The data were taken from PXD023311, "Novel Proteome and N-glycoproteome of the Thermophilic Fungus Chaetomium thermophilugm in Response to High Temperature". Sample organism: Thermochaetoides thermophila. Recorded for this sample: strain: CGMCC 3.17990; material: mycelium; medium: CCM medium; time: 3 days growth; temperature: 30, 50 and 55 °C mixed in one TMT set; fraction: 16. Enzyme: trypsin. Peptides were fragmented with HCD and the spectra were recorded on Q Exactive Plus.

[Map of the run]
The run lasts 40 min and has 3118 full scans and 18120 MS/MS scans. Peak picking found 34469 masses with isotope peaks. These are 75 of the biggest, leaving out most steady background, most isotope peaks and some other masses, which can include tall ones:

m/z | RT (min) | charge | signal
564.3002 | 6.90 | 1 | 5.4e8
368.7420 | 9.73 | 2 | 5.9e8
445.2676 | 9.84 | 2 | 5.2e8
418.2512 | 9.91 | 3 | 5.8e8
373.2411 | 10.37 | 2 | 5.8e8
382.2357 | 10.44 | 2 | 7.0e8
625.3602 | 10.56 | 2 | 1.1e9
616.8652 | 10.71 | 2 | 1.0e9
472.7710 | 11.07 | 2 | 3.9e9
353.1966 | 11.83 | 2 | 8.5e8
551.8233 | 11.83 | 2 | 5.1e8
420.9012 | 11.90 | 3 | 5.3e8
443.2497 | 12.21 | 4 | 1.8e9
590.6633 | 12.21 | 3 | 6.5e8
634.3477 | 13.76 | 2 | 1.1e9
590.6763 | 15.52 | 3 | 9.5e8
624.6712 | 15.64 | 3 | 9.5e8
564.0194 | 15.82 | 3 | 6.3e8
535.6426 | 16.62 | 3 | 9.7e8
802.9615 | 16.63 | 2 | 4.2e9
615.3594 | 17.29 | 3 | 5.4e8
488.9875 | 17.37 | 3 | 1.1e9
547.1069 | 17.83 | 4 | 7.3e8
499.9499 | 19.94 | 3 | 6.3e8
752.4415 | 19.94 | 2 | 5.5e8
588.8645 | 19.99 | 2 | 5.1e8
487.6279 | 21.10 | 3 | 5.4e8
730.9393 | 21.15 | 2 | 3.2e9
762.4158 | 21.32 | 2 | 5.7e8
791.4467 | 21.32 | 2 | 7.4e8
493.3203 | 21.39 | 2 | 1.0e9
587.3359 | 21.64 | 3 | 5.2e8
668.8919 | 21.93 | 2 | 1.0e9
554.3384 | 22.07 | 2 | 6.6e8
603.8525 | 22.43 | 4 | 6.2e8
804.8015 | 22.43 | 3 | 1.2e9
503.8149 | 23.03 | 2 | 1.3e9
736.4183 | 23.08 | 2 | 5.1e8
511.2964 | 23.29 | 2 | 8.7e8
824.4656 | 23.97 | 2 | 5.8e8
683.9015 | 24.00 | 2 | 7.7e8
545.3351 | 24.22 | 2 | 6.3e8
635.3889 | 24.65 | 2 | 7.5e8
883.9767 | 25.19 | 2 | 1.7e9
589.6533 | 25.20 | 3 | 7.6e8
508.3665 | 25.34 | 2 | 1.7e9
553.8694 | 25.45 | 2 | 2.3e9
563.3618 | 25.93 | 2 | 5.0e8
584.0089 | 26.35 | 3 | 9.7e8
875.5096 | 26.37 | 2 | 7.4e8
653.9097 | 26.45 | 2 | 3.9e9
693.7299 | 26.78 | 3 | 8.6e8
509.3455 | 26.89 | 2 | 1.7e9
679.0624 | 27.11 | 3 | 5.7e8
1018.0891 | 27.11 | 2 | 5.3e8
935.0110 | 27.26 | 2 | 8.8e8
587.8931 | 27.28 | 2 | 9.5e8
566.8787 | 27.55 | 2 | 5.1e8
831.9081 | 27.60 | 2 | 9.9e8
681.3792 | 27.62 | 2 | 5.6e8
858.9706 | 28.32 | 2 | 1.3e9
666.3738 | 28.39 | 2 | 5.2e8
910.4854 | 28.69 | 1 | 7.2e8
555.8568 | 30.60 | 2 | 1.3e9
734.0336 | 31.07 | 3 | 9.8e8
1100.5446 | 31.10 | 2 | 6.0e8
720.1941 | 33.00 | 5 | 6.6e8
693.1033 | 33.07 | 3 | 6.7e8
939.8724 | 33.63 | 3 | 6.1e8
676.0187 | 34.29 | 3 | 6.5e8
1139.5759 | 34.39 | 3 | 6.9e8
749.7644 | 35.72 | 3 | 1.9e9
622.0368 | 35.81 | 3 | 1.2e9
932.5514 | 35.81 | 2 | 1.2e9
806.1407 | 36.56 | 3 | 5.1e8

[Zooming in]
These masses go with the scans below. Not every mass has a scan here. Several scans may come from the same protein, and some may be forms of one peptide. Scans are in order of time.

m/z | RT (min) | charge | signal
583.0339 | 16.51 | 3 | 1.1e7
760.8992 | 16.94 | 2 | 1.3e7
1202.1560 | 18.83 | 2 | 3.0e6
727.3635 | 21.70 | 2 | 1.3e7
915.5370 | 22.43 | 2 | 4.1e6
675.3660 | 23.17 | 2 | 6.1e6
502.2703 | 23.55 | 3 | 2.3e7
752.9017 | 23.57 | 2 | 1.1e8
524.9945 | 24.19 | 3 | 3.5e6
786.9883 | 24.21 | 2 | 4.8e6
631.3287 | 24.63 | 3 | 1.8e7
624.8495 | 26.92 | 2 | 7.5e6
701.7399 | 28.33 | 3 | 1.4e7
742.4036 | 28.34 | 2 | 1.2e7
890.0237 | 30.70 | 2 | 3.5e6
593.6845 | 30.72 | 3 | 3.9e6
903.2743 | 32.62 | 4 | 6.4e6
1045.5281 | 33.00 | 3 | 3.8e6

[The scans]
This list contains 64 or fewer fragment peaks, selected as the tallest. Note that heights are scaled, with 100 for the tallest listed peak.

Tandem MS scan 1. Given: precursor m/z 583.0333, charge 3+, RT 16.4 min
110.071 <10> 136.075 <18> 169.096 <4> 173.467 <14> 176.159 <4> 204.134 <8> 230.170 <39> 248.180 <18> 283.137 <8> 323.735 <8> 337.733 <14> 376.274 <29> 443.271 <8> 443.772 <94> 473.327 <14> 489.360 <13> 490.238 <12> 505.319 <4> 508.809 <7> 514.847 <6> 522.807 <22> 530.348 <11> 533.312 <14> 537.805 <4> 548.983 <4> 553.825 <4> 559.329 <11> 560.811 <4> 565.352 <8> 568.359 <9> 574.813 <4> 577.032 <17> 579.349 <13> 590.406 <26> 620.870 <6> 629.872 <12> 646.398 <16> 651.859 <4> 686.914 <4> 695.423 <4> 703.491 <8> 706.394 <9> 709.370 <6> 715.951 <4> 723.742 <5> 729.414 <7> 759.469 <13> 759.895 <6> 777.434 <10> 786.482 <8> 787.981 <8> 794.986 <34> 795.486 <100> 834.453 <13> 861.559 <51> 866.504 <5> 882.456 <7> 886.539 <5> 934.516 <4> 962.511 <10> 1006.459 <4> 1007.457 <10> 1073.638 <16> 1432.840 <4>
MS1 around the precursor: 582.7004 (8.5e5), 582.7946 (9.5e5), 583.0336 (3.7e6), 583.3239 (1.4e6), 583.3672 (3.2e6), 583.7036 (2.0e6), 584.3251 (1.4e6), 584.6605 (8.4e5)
Candidates:
  [+229.1629]-SK[+229.1629]PDGTITLK[+229.1629]: 0.99
Labelled peaks: y1 (376.27) | y2 (489.36) | y3 (590.41) | y4 (703.49) | y6 (861.56) | y8 (1073.64) | y9²⁺ (715.95) | b2²⁺ (337.73) | b4 (886.54) | b4²⁺ (443.77) | b6²⁺ (522.81) | b7²⁺ (579.35) | b8²⁺ (629.87) | b8-H2O²⁺ (620.87) | p-H2O³⁺ (577.03) | whole tag (230.17)

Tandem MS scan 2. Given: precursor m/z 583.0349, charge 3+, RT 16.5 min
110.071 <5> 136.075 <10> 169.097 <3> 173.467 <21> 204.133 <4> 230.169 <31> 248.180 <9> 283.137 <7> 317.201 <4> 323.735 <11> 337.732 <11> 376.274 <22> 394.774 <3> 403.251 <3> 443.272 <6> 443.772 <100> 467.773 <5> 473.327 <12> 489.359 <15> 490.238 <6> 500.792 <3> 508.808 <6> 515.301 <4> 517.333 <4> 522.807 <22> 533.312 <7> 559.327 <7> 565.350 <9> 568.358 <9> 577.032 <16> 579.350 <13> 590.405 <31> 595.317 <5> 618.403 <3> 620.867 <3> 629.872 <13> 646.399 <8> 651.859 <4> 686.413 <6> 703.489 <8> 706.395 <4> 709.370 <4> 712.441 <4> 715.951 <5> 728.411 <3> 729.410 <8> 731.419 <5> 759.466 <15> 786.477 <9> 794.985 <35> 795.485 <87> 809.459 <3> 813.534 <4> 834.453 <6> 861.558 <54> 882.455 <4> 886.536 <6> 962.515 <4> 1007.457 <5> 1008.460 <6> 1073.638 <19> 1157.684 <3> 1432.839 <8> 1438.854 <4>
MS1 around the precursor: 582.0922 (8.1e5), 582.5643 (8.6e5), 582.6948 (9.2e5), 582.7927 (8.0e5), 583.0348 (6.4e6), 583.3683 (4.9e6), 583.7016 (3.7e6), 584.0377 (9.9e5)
The same precursor as scan 1 and at about the same time. Shared peaks include scan 1's b8²⁺, y1, y2, y3, y4, y6, y8 and y9²⁺.
Candidates:
  [+229.1629]-SK[+229.1629]PDGTITLK[+229.1629]: 0.99
Labelled peaks: y1 (376.27) | y2 (489.36) | y3 (590.41) | y4 (703.49) | y6 (861.56) | y8 (1073.64) | y9²⁺ (715.95) | b1 (317.20) | b2²⁺ (337.73) | b4 (886.54) | b4²⁺ (443.77) | b6²⁺ (522.81) | b7 (1157.68) | b7²⁺ (579.35) | b8²⁺ (629.87) | b9²⁺ (686.41) | b8-H2O²⁺ (620.87) | p-H2O³⁺ (577.03) | whole tag (230.17)

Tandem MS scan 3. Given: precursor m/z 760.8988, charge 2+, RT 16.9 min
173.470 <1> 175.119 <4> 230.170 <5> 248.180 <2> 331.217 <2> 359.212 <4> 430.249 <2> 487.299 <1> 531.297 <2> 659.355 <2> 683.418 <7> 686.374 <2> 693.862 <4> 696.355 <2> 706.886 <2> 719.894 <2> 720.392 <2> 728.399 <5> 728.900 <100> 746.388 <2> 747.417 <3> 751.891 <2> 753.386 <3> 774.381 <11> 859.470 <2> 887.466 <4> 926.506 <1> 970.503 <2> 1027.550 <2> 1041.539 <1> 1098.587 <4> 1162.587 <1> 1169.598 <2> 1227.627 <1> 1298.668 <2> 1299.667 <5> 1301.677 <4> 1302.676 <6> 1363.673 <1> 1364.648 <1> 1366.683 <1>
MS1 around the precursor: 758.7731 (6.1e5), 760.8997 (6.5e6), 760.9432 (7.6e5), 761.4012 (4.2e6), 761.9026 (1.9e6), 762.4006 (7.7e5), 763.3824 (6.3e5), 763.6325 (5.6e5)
Candidates:
  [+229.1629]-EATQDLM[+15.9949]AQLR: 0.99
Labelled peaks: y1 (175.12) | y4 (487.30) | y6 (747.42) | y10 (1162.59) | b1 (359.21) | b2 (430.25) | b3 (531.30) | b4 (659.36) | b5 (774.38) | b6 (887.47) | y6-CH4SO (683.42) | y8-CH4SO (926.51) | y9-CH4SO (1027.55) | y10-CH4SO (1098.59) | b7-CH4SO (970.50) | b8-CH4SO (1041.54) | b9-CH4SO (1169.60) | a1 (331.22) | a5 (746.39) | a6 (859.47) | p-CH4SO²⁺ (728.90) | p-H2O²⁺ (751.89) | whole tag (230.17)

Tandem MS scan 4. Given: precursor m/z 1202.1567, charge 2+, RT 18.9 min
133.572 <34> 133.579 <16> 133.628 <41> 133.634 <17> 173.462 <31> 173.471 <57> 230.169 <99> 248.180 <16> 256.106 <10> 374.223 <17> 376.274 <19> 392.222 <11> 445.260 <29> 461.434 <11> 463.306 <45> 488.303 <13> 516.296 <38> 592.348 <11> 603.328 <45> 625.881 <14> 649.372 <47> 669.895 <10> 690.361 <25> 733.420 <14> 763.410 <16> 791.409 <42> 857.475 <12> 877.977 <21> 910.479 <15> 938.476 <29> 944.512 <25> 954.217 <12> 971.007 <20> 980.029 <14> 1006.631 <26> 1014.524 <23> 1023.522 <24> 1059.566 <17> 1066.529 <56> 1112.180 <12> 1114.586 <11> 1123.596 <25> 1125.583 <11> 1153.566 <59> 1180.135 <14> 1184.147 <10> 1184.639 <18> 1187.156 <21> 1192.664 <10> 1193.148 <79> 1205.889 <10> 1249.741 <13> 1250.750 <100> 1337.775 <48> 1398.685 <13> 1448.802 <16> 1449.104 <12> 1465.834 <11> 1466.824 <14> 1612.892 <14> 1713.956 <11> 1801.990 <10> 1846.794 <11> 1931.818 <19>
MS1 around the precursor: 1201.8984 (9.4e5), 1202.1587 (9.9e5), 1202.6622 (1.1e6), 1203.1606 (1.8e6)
Candidates: unassigned

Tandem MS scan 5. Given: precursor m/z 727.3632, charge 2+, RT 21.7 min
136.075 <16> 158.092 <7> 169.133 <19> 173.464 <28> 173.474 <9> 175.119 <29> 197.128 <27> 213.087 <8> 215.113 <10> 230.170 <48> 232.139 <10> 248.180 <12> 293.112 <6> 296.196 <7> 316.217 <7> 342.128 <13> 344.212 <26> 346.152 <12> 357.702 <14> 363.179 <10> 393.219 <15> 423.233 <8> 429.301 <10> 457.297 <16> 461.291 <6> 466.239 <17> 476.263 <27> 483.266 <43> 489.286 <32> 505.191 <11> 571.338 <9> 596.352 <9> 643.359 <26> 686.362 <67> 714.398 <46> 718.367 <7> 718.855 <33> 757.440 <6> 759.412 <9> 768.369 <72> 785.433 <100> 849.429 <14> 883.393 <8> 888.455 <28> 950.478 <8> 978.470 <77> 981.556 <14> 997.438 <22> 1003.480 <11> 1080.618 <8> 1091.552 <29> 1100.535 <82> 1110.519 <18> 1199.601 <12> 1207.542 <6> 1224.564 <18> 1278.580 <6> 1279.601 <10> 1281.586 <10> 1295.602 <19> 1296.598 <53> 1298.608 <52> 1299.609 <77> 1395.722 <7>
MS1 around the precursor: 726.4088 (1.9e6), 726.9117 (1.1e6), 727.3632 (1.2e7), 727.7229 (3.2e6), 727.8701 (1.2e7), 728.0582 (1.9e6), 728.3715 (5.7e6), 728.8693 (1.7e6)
Candidates:
  [+229.1629]-NLNDYEIMGR: 0.90
Labelled peaks: y1 (175.12) | y2 (232.14) | y3 (363.18) | y4 (476.26) | y6 (768.37) | y7 (883.39) | y8 (997.44) | y9 (1110.52) | b1 (344.21) | b2 (457.30) | b3 (571.34) | b4 (686.36) | b5 (849.43) | b6 (978.47) | b7 (1091.55) | y1-NH3 (158.09) | y2-NH3 (215.11) | y3-NH3 (346.15) | a1 (316.22) | a2 (429.30) | a6 (950.48) | p-H2O²⁺ (718.37) | p-NH3²⁺ (718.86) | immonium Y (136.08) | whole tag (230.17)
Probably mixed in: [+229.1629]-STAPGAAPVVPDEYLPPNR (3+, m/z 727.39): y4 (483.27) | b3 (489.29) | y5 (596.35) | b5 (643.36) | b6 (714.40) | y6 (759.41) | b7 (785.43) | y7 (888.46) | b9 (981.56) | y8 (1003.48) | b10 (1080.62) | y9 (1100.54) | y10 (1199.60) | y12 (1395.72)

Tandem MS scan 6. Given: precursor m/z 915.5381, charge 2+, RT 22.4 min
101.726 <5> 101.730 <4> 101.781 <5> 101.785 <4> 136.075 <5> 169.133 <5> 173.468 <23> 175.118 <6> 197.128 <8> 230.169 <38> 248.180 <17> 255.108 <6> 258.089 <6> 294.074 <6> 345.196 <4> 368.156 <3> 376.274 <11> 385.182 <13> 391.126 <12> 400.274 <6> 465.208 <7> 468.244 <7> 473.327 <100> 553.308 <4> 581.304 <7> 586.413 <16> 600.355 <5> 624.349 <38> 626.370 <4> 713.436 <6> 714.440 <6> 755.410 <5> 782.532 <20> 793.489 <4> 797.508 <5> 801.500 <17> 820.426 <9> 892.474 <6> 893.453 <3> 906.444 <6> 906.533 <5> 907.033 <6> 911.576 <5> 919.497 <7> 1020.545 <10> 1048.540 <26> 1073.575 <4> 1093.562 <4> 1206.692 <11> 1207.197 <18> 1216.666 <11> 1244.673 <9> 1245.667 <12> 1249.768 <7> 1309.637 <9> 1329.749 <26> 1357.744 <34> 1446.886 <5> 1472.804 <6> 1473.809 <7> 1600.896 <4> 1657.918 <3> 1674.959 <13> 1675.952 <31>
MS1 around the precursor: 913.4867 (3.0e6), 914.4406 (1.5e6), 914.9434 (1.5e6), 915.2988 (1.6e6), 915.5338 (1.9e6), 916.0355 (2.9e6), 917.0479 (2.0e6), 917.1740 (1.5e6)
Candidates:
  [+42.0106]-ADRPVPAAVEPVLPK[+229.1629]: 0.99
Labelled peaks: y1 (376.27) | y2 (473.33) | y3 (586.41) | y5 (782.53) | y6 (911.58) | y10 (1249.77) | y13²⁺ (801.50) | b3 (385.18) | b5 (581.30) | b8 (820.43) | b9 (919.50) | b10 (1048.54) | b13 (1357.74) | y12-H2O²⁺ (714.44) | b3-NH3 (368.16) | b4-NH3 (465.21) | a5 (553.31) | a10 (1020.55) | a13 (1329.75) | p-H2O²⁺ (906.53) | PV-CO internal (169.13) | PV internal (197.13) | PAAVE internal (468.24) | whole tag (230.17) | p-H2O²⁺ 13C (907.03)

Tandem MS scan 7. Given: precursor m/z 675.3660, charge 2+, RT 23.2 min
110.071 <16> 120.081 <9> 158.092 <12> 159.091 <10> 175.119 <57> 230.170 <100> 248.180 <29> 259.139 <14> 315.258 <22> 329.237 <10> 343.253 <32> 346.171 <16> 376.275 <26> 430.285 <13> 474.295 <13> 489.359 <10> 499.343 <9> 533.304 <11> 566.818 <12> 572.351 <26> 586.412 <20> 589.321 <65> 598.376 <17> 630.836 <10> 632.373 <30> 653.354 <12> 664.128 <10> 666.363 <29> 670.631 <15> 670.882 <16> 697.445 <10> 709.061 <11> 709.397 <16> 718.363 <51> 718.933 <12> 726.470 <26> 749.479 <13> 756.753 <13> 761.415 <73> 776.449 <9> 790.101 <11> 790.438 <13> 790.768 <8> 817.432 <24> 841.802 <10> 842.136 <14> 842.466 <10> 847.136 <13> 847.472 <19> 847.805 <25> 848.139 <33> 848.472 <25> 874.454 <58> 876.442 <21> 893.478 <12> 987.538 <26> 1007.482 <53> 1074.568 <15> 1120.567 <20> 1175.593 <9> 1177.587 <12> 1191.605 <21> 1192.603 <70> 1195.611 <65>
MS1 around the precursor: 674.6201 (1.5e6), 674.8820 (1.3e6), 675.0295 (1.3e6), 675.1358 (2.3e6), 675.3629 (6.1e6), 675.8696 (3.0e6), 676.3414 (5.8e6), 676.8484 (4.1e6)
Candidates:
  [+229.1629]-LMDEVGLSTR: 0.99
Labelled peaks: y1 (175.12) | y5 (533.30) | y6 (632.37) | y7 (761.42) | y8 (876.44) | y9 (1007.48) | b1 (343.25) | b2 (474.30) | b3 (589.32) | b4 (718.36) | b5 (817.43) | b6 (874.45) | b7 (987.54) | b8 (1074.57) | y1-NH3 (158.09) | y2-NH3 (259.14) | y3-NH3 (346.17) | a1 (315.26) | p-H2O²⁺ (666.36) | whole tag (230.17)

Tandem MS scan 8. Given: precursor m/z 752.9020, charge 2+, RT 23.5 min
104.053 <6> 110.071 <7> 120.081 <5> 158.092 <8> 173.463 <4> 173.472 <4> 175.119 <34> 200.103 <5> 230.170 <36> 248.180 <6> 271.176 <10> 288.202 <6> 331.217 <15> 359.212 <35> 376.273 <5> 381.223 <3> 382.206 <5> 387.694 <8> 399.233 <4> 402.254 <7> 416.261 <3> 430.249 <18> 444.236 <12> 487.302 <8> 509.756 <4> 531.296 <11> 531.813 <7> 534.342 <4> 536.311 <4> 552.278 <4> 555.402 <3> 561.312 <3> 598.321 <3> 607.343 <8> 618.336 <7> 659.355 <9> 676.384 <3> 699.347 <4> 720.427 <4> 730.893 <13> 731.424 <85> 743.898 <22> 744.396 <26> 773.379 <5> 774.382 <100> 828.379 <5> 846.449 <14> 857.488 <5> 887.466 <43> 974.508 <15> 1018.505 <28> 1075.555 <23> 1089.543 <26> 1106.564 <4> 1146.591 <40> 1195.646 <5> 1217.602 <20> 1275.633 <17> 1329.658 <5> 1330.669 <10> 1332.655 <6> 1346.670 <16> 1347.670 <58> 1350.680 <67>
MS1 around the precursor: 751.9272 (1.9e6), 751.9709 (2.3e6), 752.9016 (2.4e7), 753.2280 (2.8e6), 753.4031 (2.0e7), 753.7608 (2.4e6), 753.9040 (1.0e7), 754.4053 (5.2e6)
Relative to scan 3, this peptide measures about 15.99 Da lighter. Shared peaks include that scan's b1, b2, b3, b4, b5, b6, y1 and y4. Shifted by that mass: scan 3's y6 to 731.42, y10 to 1146.59.
Candidates:
  [+229.1629]-EATQDLMAQLR: 0.99
Labelled peaks: y1 (175.12) | y2 (288.20) | y3 (416.26) | y4 (487.30) | y5 (618.34) | y6 (731.42) | y7 (846.45) | y8 (974.51) | y9 (1075.56) | y10 (1146.59) | b1 (359.21) | b2 (430.25) | b3 (531.30) | b4 (659.36) | b5 (774.38) | b6 (887.47) | b7 (1018.51) | b8 (1089.54) | b9 (1217.60) | y1-NH3 (158.09) | y2-NH3 (271.18) | y3-NH3 (399.23) | a1 (331.22) | a2 (402.25) | p-H2O²⁺ (743.90) | p-NH3²⁺ (744.40) | AQ internal (200.10) | immonium M (104.05) | whole tag (230.17)

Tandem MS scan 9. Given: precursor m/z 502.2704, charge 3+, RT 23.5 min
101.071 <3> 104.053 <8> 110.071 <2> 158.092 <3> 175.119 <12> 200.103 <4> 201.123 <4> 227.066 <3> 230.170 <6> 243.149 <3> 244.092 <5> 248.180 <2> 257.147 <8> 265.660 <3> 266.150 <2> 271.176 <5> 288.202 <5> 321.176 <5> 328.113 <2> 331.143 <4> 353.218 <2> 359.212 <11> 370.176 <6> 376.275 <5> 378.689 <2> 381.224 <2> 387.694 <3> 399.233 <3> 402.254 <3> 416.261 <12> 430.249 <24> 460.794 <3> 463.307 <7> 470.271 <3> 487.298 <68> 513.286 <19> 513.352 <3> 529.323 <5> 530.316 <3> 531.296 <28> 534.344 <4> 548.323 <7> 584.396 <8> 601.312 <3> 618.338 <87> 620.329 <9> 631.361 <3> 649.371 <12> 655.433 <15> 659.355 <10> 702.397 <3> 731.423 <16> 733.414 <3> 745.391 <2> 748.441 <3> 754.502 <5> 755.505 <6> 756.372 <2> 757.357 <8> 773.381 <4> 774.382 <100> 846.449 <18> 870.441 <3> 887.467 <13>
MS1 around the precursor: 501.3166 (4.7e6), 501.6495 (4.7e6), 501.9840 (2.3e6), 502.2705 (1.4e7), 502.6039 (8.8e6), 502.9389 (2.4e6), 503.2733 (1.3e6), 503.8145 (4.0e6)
The same neutral mass as scan 8, in a different charge state and at about the same time. The peaks in common include scan 8's b6, y1, y2, y3, y4, y5, y6 and y7.
Candidates:
  [+229.1629]-EATQDLMAQLR: 0.99
Labelled peaks: y1 (175.12) | y2 (288.20) | y3 (416.26) | y4 (487.30) | y5 (618.34) | y6 (731.42) | y7 (846.45) | b1 (359.21) | b2 (430.25) | b3 (531.30) | b4 (659.36) | b5 (774.38) | b6 (887.47) | y1-NH3 (158.09) | y2-NH3 (271.18) | y3-NH3 (399.23) | y4-NH3 (470.27) | y5-NH3 (601.31) | b3-H2O (513.29) | b5-H2O (756.37) | b5-NH3 (757.36) | b6-NH3 (870.44) | a2 (402.25) | a4 (631.36) | AQ internal (200.10) | QD internal (244.09) | MAQ internal (331.14) | immonium Q (101.07) | immonium M (104.05) | whole tag (230.17)

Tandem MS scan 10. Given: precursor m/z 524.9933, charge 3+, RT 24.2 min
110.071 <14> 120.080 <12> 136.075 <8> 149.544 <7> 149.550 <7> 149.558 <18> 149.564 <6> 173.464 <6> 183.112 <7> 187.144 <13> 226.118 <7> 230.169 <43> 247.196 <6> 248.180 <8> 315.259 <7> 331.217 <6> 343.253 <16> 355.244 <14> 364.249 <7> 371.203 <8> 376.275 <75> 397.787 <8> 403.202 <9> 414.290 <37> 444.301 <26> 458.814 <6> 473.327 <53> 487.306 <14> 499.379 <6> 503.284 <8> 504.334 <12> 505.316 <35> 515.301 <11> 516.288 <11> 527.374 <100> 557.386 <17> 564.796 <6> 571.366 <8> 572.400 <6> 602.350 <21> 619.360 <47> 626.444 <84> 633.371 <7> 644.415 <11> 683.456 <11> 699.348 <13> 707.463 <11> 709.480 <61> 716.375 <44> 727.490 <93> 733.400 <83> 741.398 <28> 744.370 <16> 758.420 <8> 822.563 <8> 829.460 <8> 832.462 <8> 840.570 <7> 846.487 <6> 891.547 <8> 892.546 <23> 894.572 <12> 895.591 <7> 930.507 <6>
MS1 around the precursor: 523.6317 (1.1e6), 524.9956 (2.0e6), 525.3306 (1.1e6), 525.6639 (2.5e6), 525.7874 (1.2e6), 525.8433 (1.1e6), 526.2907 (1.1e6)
Candidates:
  [+229.1629]-LAIVTINNEK[+229.1629]: 0.99
Labelled peaks: y1 (376.28) | y2 (505.32) | y3 (619.36) | y4 (733.40) | y5 (846.49) | b1 (343.25) | b2 (414.29) | b3 (527.37) | b4 (626.44) | b5 (727.49) | b6 (840.57) | y2-H2O (487.31) | y4-NH3 (716.38) | y5-NH3 (829.46) | y6-NH3 (930.51) | b5-H2O (709.48) | b6-H2O (822.56) | a1 (315.26) | a3 (499.38) | whole tag (230.17)

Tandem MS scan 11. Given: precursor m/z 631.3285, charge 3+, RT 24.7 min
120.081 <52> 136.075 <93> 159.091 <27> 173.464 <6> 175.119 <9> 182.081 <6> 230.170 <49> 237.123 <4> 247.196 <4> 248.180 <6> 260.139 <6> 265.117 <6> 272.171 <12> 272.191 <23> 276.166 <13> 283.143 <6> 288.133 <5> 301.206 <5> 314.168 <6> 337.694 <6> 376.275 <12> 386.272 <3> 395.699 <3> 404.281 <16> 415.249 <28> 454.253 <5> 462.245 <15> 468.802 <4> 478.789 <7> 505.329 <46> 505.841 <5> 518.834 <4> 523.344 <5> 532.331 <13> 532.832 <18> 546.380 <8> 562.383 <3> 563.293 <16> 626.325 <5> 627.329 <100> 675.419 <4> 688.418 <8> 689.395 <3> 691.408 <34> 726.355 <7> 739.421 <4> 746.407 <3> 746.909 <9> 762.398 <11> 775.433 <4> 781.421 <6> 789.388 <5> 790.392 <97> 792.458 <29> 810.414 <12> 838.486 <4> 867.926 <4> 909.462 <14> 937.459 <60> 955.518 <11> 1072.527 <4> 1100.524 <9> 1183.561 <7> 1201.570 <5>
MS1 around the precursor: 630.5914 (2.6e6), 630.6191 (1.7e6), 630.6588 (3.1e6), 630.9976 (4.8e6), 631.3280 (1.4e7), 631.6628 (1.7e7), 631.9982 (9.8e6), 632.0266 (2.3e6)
Candidates: unidentified

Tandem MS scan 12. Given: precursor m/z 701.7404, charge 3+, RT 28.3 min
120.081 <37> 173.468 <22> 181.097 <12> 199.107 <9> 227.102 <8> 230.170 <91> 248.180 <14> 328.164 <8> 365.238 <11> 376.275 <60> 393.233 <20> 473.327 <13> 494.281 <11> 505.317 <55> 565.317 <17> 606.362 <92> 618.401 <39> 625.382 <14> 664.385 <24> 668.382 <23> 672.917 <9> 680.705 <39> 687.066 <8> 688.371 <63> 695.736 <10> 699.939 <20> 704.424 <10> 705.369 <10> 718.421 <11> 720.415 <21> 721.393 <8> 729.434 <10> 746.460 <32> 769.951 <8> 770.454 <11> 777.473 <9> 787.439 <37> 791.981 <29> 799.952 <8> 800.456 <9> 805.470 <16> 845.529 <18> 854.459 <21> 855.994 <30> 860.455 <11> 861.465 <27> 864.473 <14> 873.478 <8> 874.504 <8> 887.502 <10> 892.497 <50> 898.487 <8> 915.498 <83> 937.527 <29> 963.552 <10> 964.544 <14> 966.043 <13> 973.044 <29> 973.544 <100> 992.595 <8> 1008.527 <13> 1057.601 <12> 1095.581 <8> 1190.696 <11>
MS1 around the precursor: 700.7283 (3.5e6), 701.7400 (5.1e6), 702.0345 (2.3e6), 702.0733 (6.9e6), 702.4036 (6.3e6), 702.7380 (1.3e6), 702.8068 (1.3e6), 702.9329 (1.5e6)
Candidates:
  [+229.1629]-YTAVLDK[+229.1629]WYEK[+229.1629]: 0.99
Labelled peaks: y1 (376.28) | y2 (505.32) | y3 (668.38) | y4 (854.46) | y5²⁺ (606.36) | y7²⁺ (720.42) | y8²⁺ (769.95) | y9²⁺ (805.47) | y10²⁺ (855.99) | b1 (393.23) | b2 (494.28) | b3 (565.32) | b4 (664.39) | b5 (777.47) | b6 (892.50) | b7²⁺ (625.38) | b8²⁺ (718.42) | b9²⁺ (799.95) | b10²⁺ (864.47) | a1 (365.24) | p-H2O³⁺ (695.74) | whole tag (230.17) | y8²⁺ 13C (770.45) | b9²⁺ 13C (800.46)

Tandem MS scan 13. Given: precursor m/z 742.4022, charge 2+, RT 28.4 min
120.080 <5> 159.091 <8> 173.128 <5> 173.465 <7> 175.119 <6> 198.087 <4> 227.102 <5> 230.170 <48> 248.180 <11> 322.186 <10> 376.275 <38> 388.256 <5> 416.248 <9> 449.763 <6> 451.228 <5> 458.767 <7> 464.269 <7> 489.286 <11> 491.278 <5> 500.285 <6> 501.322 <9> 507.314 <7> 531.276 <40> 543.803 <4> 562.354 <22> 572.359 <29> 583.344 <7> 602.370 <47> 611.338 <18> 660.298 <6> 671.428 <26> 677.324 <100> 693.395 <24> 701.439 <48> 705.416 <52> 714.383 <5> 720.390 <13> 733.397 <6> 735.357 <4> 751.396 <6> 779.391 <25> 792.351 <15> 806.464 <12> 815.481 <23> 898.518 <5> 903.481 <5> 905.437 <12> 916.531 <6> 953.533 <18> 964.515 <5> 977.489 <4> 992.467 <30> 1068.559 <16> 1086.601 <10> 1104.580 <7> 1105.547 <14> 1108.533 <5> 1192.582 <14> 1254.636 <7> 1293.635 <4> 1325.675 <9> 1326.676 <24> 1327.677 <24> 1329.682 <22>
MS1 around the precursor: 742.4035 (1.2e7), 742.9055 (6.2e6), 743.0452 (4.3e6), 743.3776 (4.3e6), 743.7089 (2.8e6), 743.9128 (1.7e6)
Candidates:
  [+229.1629]-WDFTPTMK[+229.1629]: 0.99
Labelled peaks: y1 (376.28) | y2 (507.31) | y4 (705.42) | y5 (806.46) | y6 (953.53) | y7 (1068.56) | b1 (416.25) | b2 (531.28) | b4 (779.39) | b6 (977.49) | b7 (1108.53) | a1 (388.26) | a4 (751.40) | p-H2O²⁺ (733.40) | immonium F (120.08) | immonium W (159.09) | whole tag (230.17)

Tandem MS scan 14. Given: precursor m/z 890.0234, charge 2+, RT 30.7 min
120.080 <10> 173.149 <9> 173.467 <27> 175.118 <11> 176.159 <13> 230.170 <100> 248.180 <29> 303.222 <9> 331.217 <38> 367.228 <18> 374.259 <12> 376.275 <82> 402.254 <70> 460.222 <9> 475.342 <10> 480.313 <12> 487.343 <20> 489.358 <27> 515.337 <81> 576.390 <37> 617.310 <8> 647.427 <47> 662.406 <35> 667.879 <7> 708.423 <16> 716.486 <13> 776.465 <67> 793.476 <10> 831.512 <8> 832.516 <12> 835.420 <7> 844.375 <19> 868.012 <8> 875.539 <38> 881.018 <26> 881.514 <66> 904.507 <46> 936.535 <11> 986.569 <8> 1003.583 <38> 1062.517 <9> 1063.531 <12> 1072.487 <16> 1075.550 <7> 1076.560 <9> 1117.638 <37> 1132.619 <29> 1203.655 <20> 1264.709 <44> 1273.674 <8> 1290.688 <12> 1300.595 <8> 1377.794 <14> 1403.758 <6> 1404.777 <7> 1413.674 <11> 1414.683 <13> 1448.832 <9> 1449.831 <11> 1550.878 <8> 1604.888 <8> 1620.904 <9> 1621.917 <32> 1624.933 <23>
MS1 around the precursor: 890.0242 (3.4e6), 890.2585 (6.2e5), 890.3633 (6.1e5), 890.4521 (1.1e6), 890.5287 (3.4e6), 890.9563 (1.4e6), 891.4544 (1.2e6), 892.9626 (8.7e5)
Candidates:
  [+229.1629]-TAIFNQVEASLK[+229.1629]: 0.99
Labelled peaks: y1 (376.28) | y2 (489.36) | y3 (576.39) | y4 (647.43) | y6 (875.54) | y8 (1117.64) | y9 (1264.71) | y10 (1377.79) | y11 (1448.83) | b1 (331.22) | b2 (402.25) | b3 (515.34) | b4 (662.41) | b6 (904.51) | b7 (1003.58) | b8 (1132.62) | b9 (1203.66) | b10 (1290.69) | b11 (1403.76) | a1 (303.22) | a2 (374.26) | a3 (487.34) | p-H2O²⁺ (881.02) | p-NH3²⁺ (881.51) | immonium F (120.08) | whole tag (230.17) | y11 13C (1449.83)

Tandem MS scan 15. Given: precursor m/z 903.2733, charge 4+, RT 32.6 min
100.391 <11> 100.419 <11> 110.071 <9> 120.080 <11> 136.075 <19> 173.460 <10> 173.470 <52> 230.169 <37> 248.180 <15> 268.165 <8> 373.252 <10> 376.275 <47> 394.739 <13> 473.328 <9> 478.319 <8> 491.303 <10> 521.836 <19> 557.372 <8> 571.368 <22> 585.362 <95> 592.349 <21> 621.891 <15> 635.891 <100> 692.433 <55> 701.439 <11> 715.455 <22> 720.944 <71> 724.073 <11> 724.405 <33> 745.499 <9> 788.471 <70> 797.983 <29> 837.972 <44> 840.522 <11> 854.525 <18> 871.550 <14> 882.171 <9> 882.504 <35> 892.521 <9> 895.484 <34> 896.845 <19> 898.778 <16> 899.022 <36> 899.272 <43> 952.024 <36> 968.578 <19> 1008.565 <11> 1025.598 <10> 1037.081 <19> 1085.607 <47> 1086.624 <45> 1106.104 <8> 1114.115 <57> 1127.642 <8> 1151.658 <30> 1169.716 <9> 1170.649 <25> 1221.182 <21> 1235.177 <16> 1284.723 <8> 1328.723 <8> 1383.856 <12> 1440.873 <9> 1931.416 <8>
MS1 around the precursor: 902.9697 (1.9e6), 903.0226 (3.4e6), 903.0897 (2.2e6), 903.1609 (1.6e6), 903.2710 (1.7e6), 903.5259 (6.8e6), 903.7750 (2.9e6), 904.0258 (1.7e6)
Candidates:
  [+229.1629]-TGK[+229.1629]PLSVELGPGLLN[+0.9840]NIYDGIQRPLEK[+229.1629]: 0.99
Labelled peaks: y1 (376.28) | y4 (715.46) | y5 (871.55) | y8 (1169.72) | y8²⁺ (585.36) | y10²⁺ (724.41) | y12²⁺ (837.97) | y13²⁺ (895.48) | y14²⁺ (952.02) | y15²⁺ (1008.57) | y16²⁺ (1037.08) | y17²⁺ (1085.61) | y17³⁺ (724.07) | y18²⁺ (1114.12) | y19²⁺ (1170.65) | y20²⁺ (1235.18) | b3 (745.50) | b3²⁺ (373.25) | b5²⁺ (478.32) | b6²⁺ (521.84) | b7²⁺ (571.37) | b8²⁺ (635.89) | b9 (1383.86) | b9²⁺ (692.43) | b10 (1440.87) | b10²⁺ (720.94) | b12²⁺ (797.98) | b13²⁺ (854.53) | b15²⁺ (968.58) | b16²⁺ (1025.60) | b19²⁺ (1221.18) | y6-H2O²⁺ (491.30) | p-H2O⁴⁺ (898.78) | p-NH3⁴⁺ (899.02) | LGP internal (268.17) | immonium Y (136.08) | whole tag (230.17) | p-NH3⁴⁺ 13C (899.27)

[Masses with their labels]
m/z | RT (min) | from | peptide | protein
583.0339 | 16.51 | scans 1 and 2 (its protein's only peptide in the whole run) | [+229.1629]-SK[+229.1629]PDGTITLK[+229.1629] | mevalonate kinase (G0SG90) (rests on one peptide)
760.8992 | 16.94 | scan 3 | [+229.1629]-EATQDLM[+15.9949]AQLR | V-type proton ATPase catalytic subunit A (G0S792)
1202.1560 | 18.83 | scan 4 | unassigned | -
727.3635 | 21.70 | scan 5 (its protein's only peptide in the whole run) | [+229.1629]-NLNDYEIMGR | Putative polyadenylation factor (G0SCJ6) (rests on one peptide)
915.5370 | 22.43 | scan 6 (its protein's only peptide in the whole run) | [+42.0106]-ADRPVPAAVEPVLPK[+229.1629] | Uncharacterized protein (G0RYE3) (rests on one peptide)
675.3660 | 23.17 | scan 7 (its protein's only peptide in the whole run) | [+229.1629]-LMDEVGLSTR | RNA binding protein (G0S4S5) (rests on one peptide)
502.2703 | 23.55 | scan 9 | [+229.1629]-EATQDLMAQLR | V-type proton ATPase catalytic subunit A (G0S792)
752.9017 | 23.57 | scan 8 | [+229.1629]-EATQDLMAQLR | V-type proton ATPase catalytic subunit A (G0S792)
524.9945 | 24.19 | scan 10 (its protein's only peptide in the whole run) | [+229.1629]-LAIVTINNEK[+229.1629] | D3,D2-enoyl-CoA isomerase-like protein (G0S606) (rests on one peptide)
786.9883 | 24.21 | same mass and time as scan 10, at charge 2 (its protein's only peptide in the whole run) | [+229.1629]-LAIVTINNEK[+229.1629] | D3,D2-enoyl-CoA isomerase-like protein (G0S606) (rests on one peptide)
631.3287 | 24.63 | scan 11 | unassigned | -
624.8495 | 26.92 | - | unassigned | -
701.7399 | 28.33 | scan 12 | [+229.1629]-YTAVLDK[+229.1629]WYEK[+229.1629] | V-type proton ATPase catalytic subunit A (G0S792)
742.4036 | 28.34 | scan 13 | [+229.1629]-WDFTPTMK[+229.1629] | V-type proton ATPase catalytic subunit A (G0S792)
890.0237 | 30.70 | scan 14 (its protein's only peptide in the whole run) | [+229.1629]-TAIFNQVEASLK[+229.1629] | Putative aryl-alcohol protein (G0S9N9) (rests on one peptide)
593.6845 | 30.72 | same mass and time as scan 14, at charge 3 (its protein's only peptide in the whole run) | [+229.1629]-TAIFNQVEASLK[+229.1629] | Putative aryl-alcohol protein (G0S9N9) (rests on one peptide)
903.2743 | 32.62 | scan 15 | [+229.1629]-TGK[+229.1629]PLSVELGPGLLN[+0.9840]NIYDGIQRPLEK[+229.1629] | V-type proton ATPase catalytic subunit A (G0S792)
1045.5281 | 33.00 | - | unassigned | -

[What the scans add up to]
- Scans 3, 8, 9, 12, 13 and 15: 4 peptides of V-type proton ATPase catalytic subunit A (CTHT_0027860, G0S792, Chaetomium thermophilum). These scans cover residues 281-307, 332-339, 655-665 and 764-774 of its 809 residues.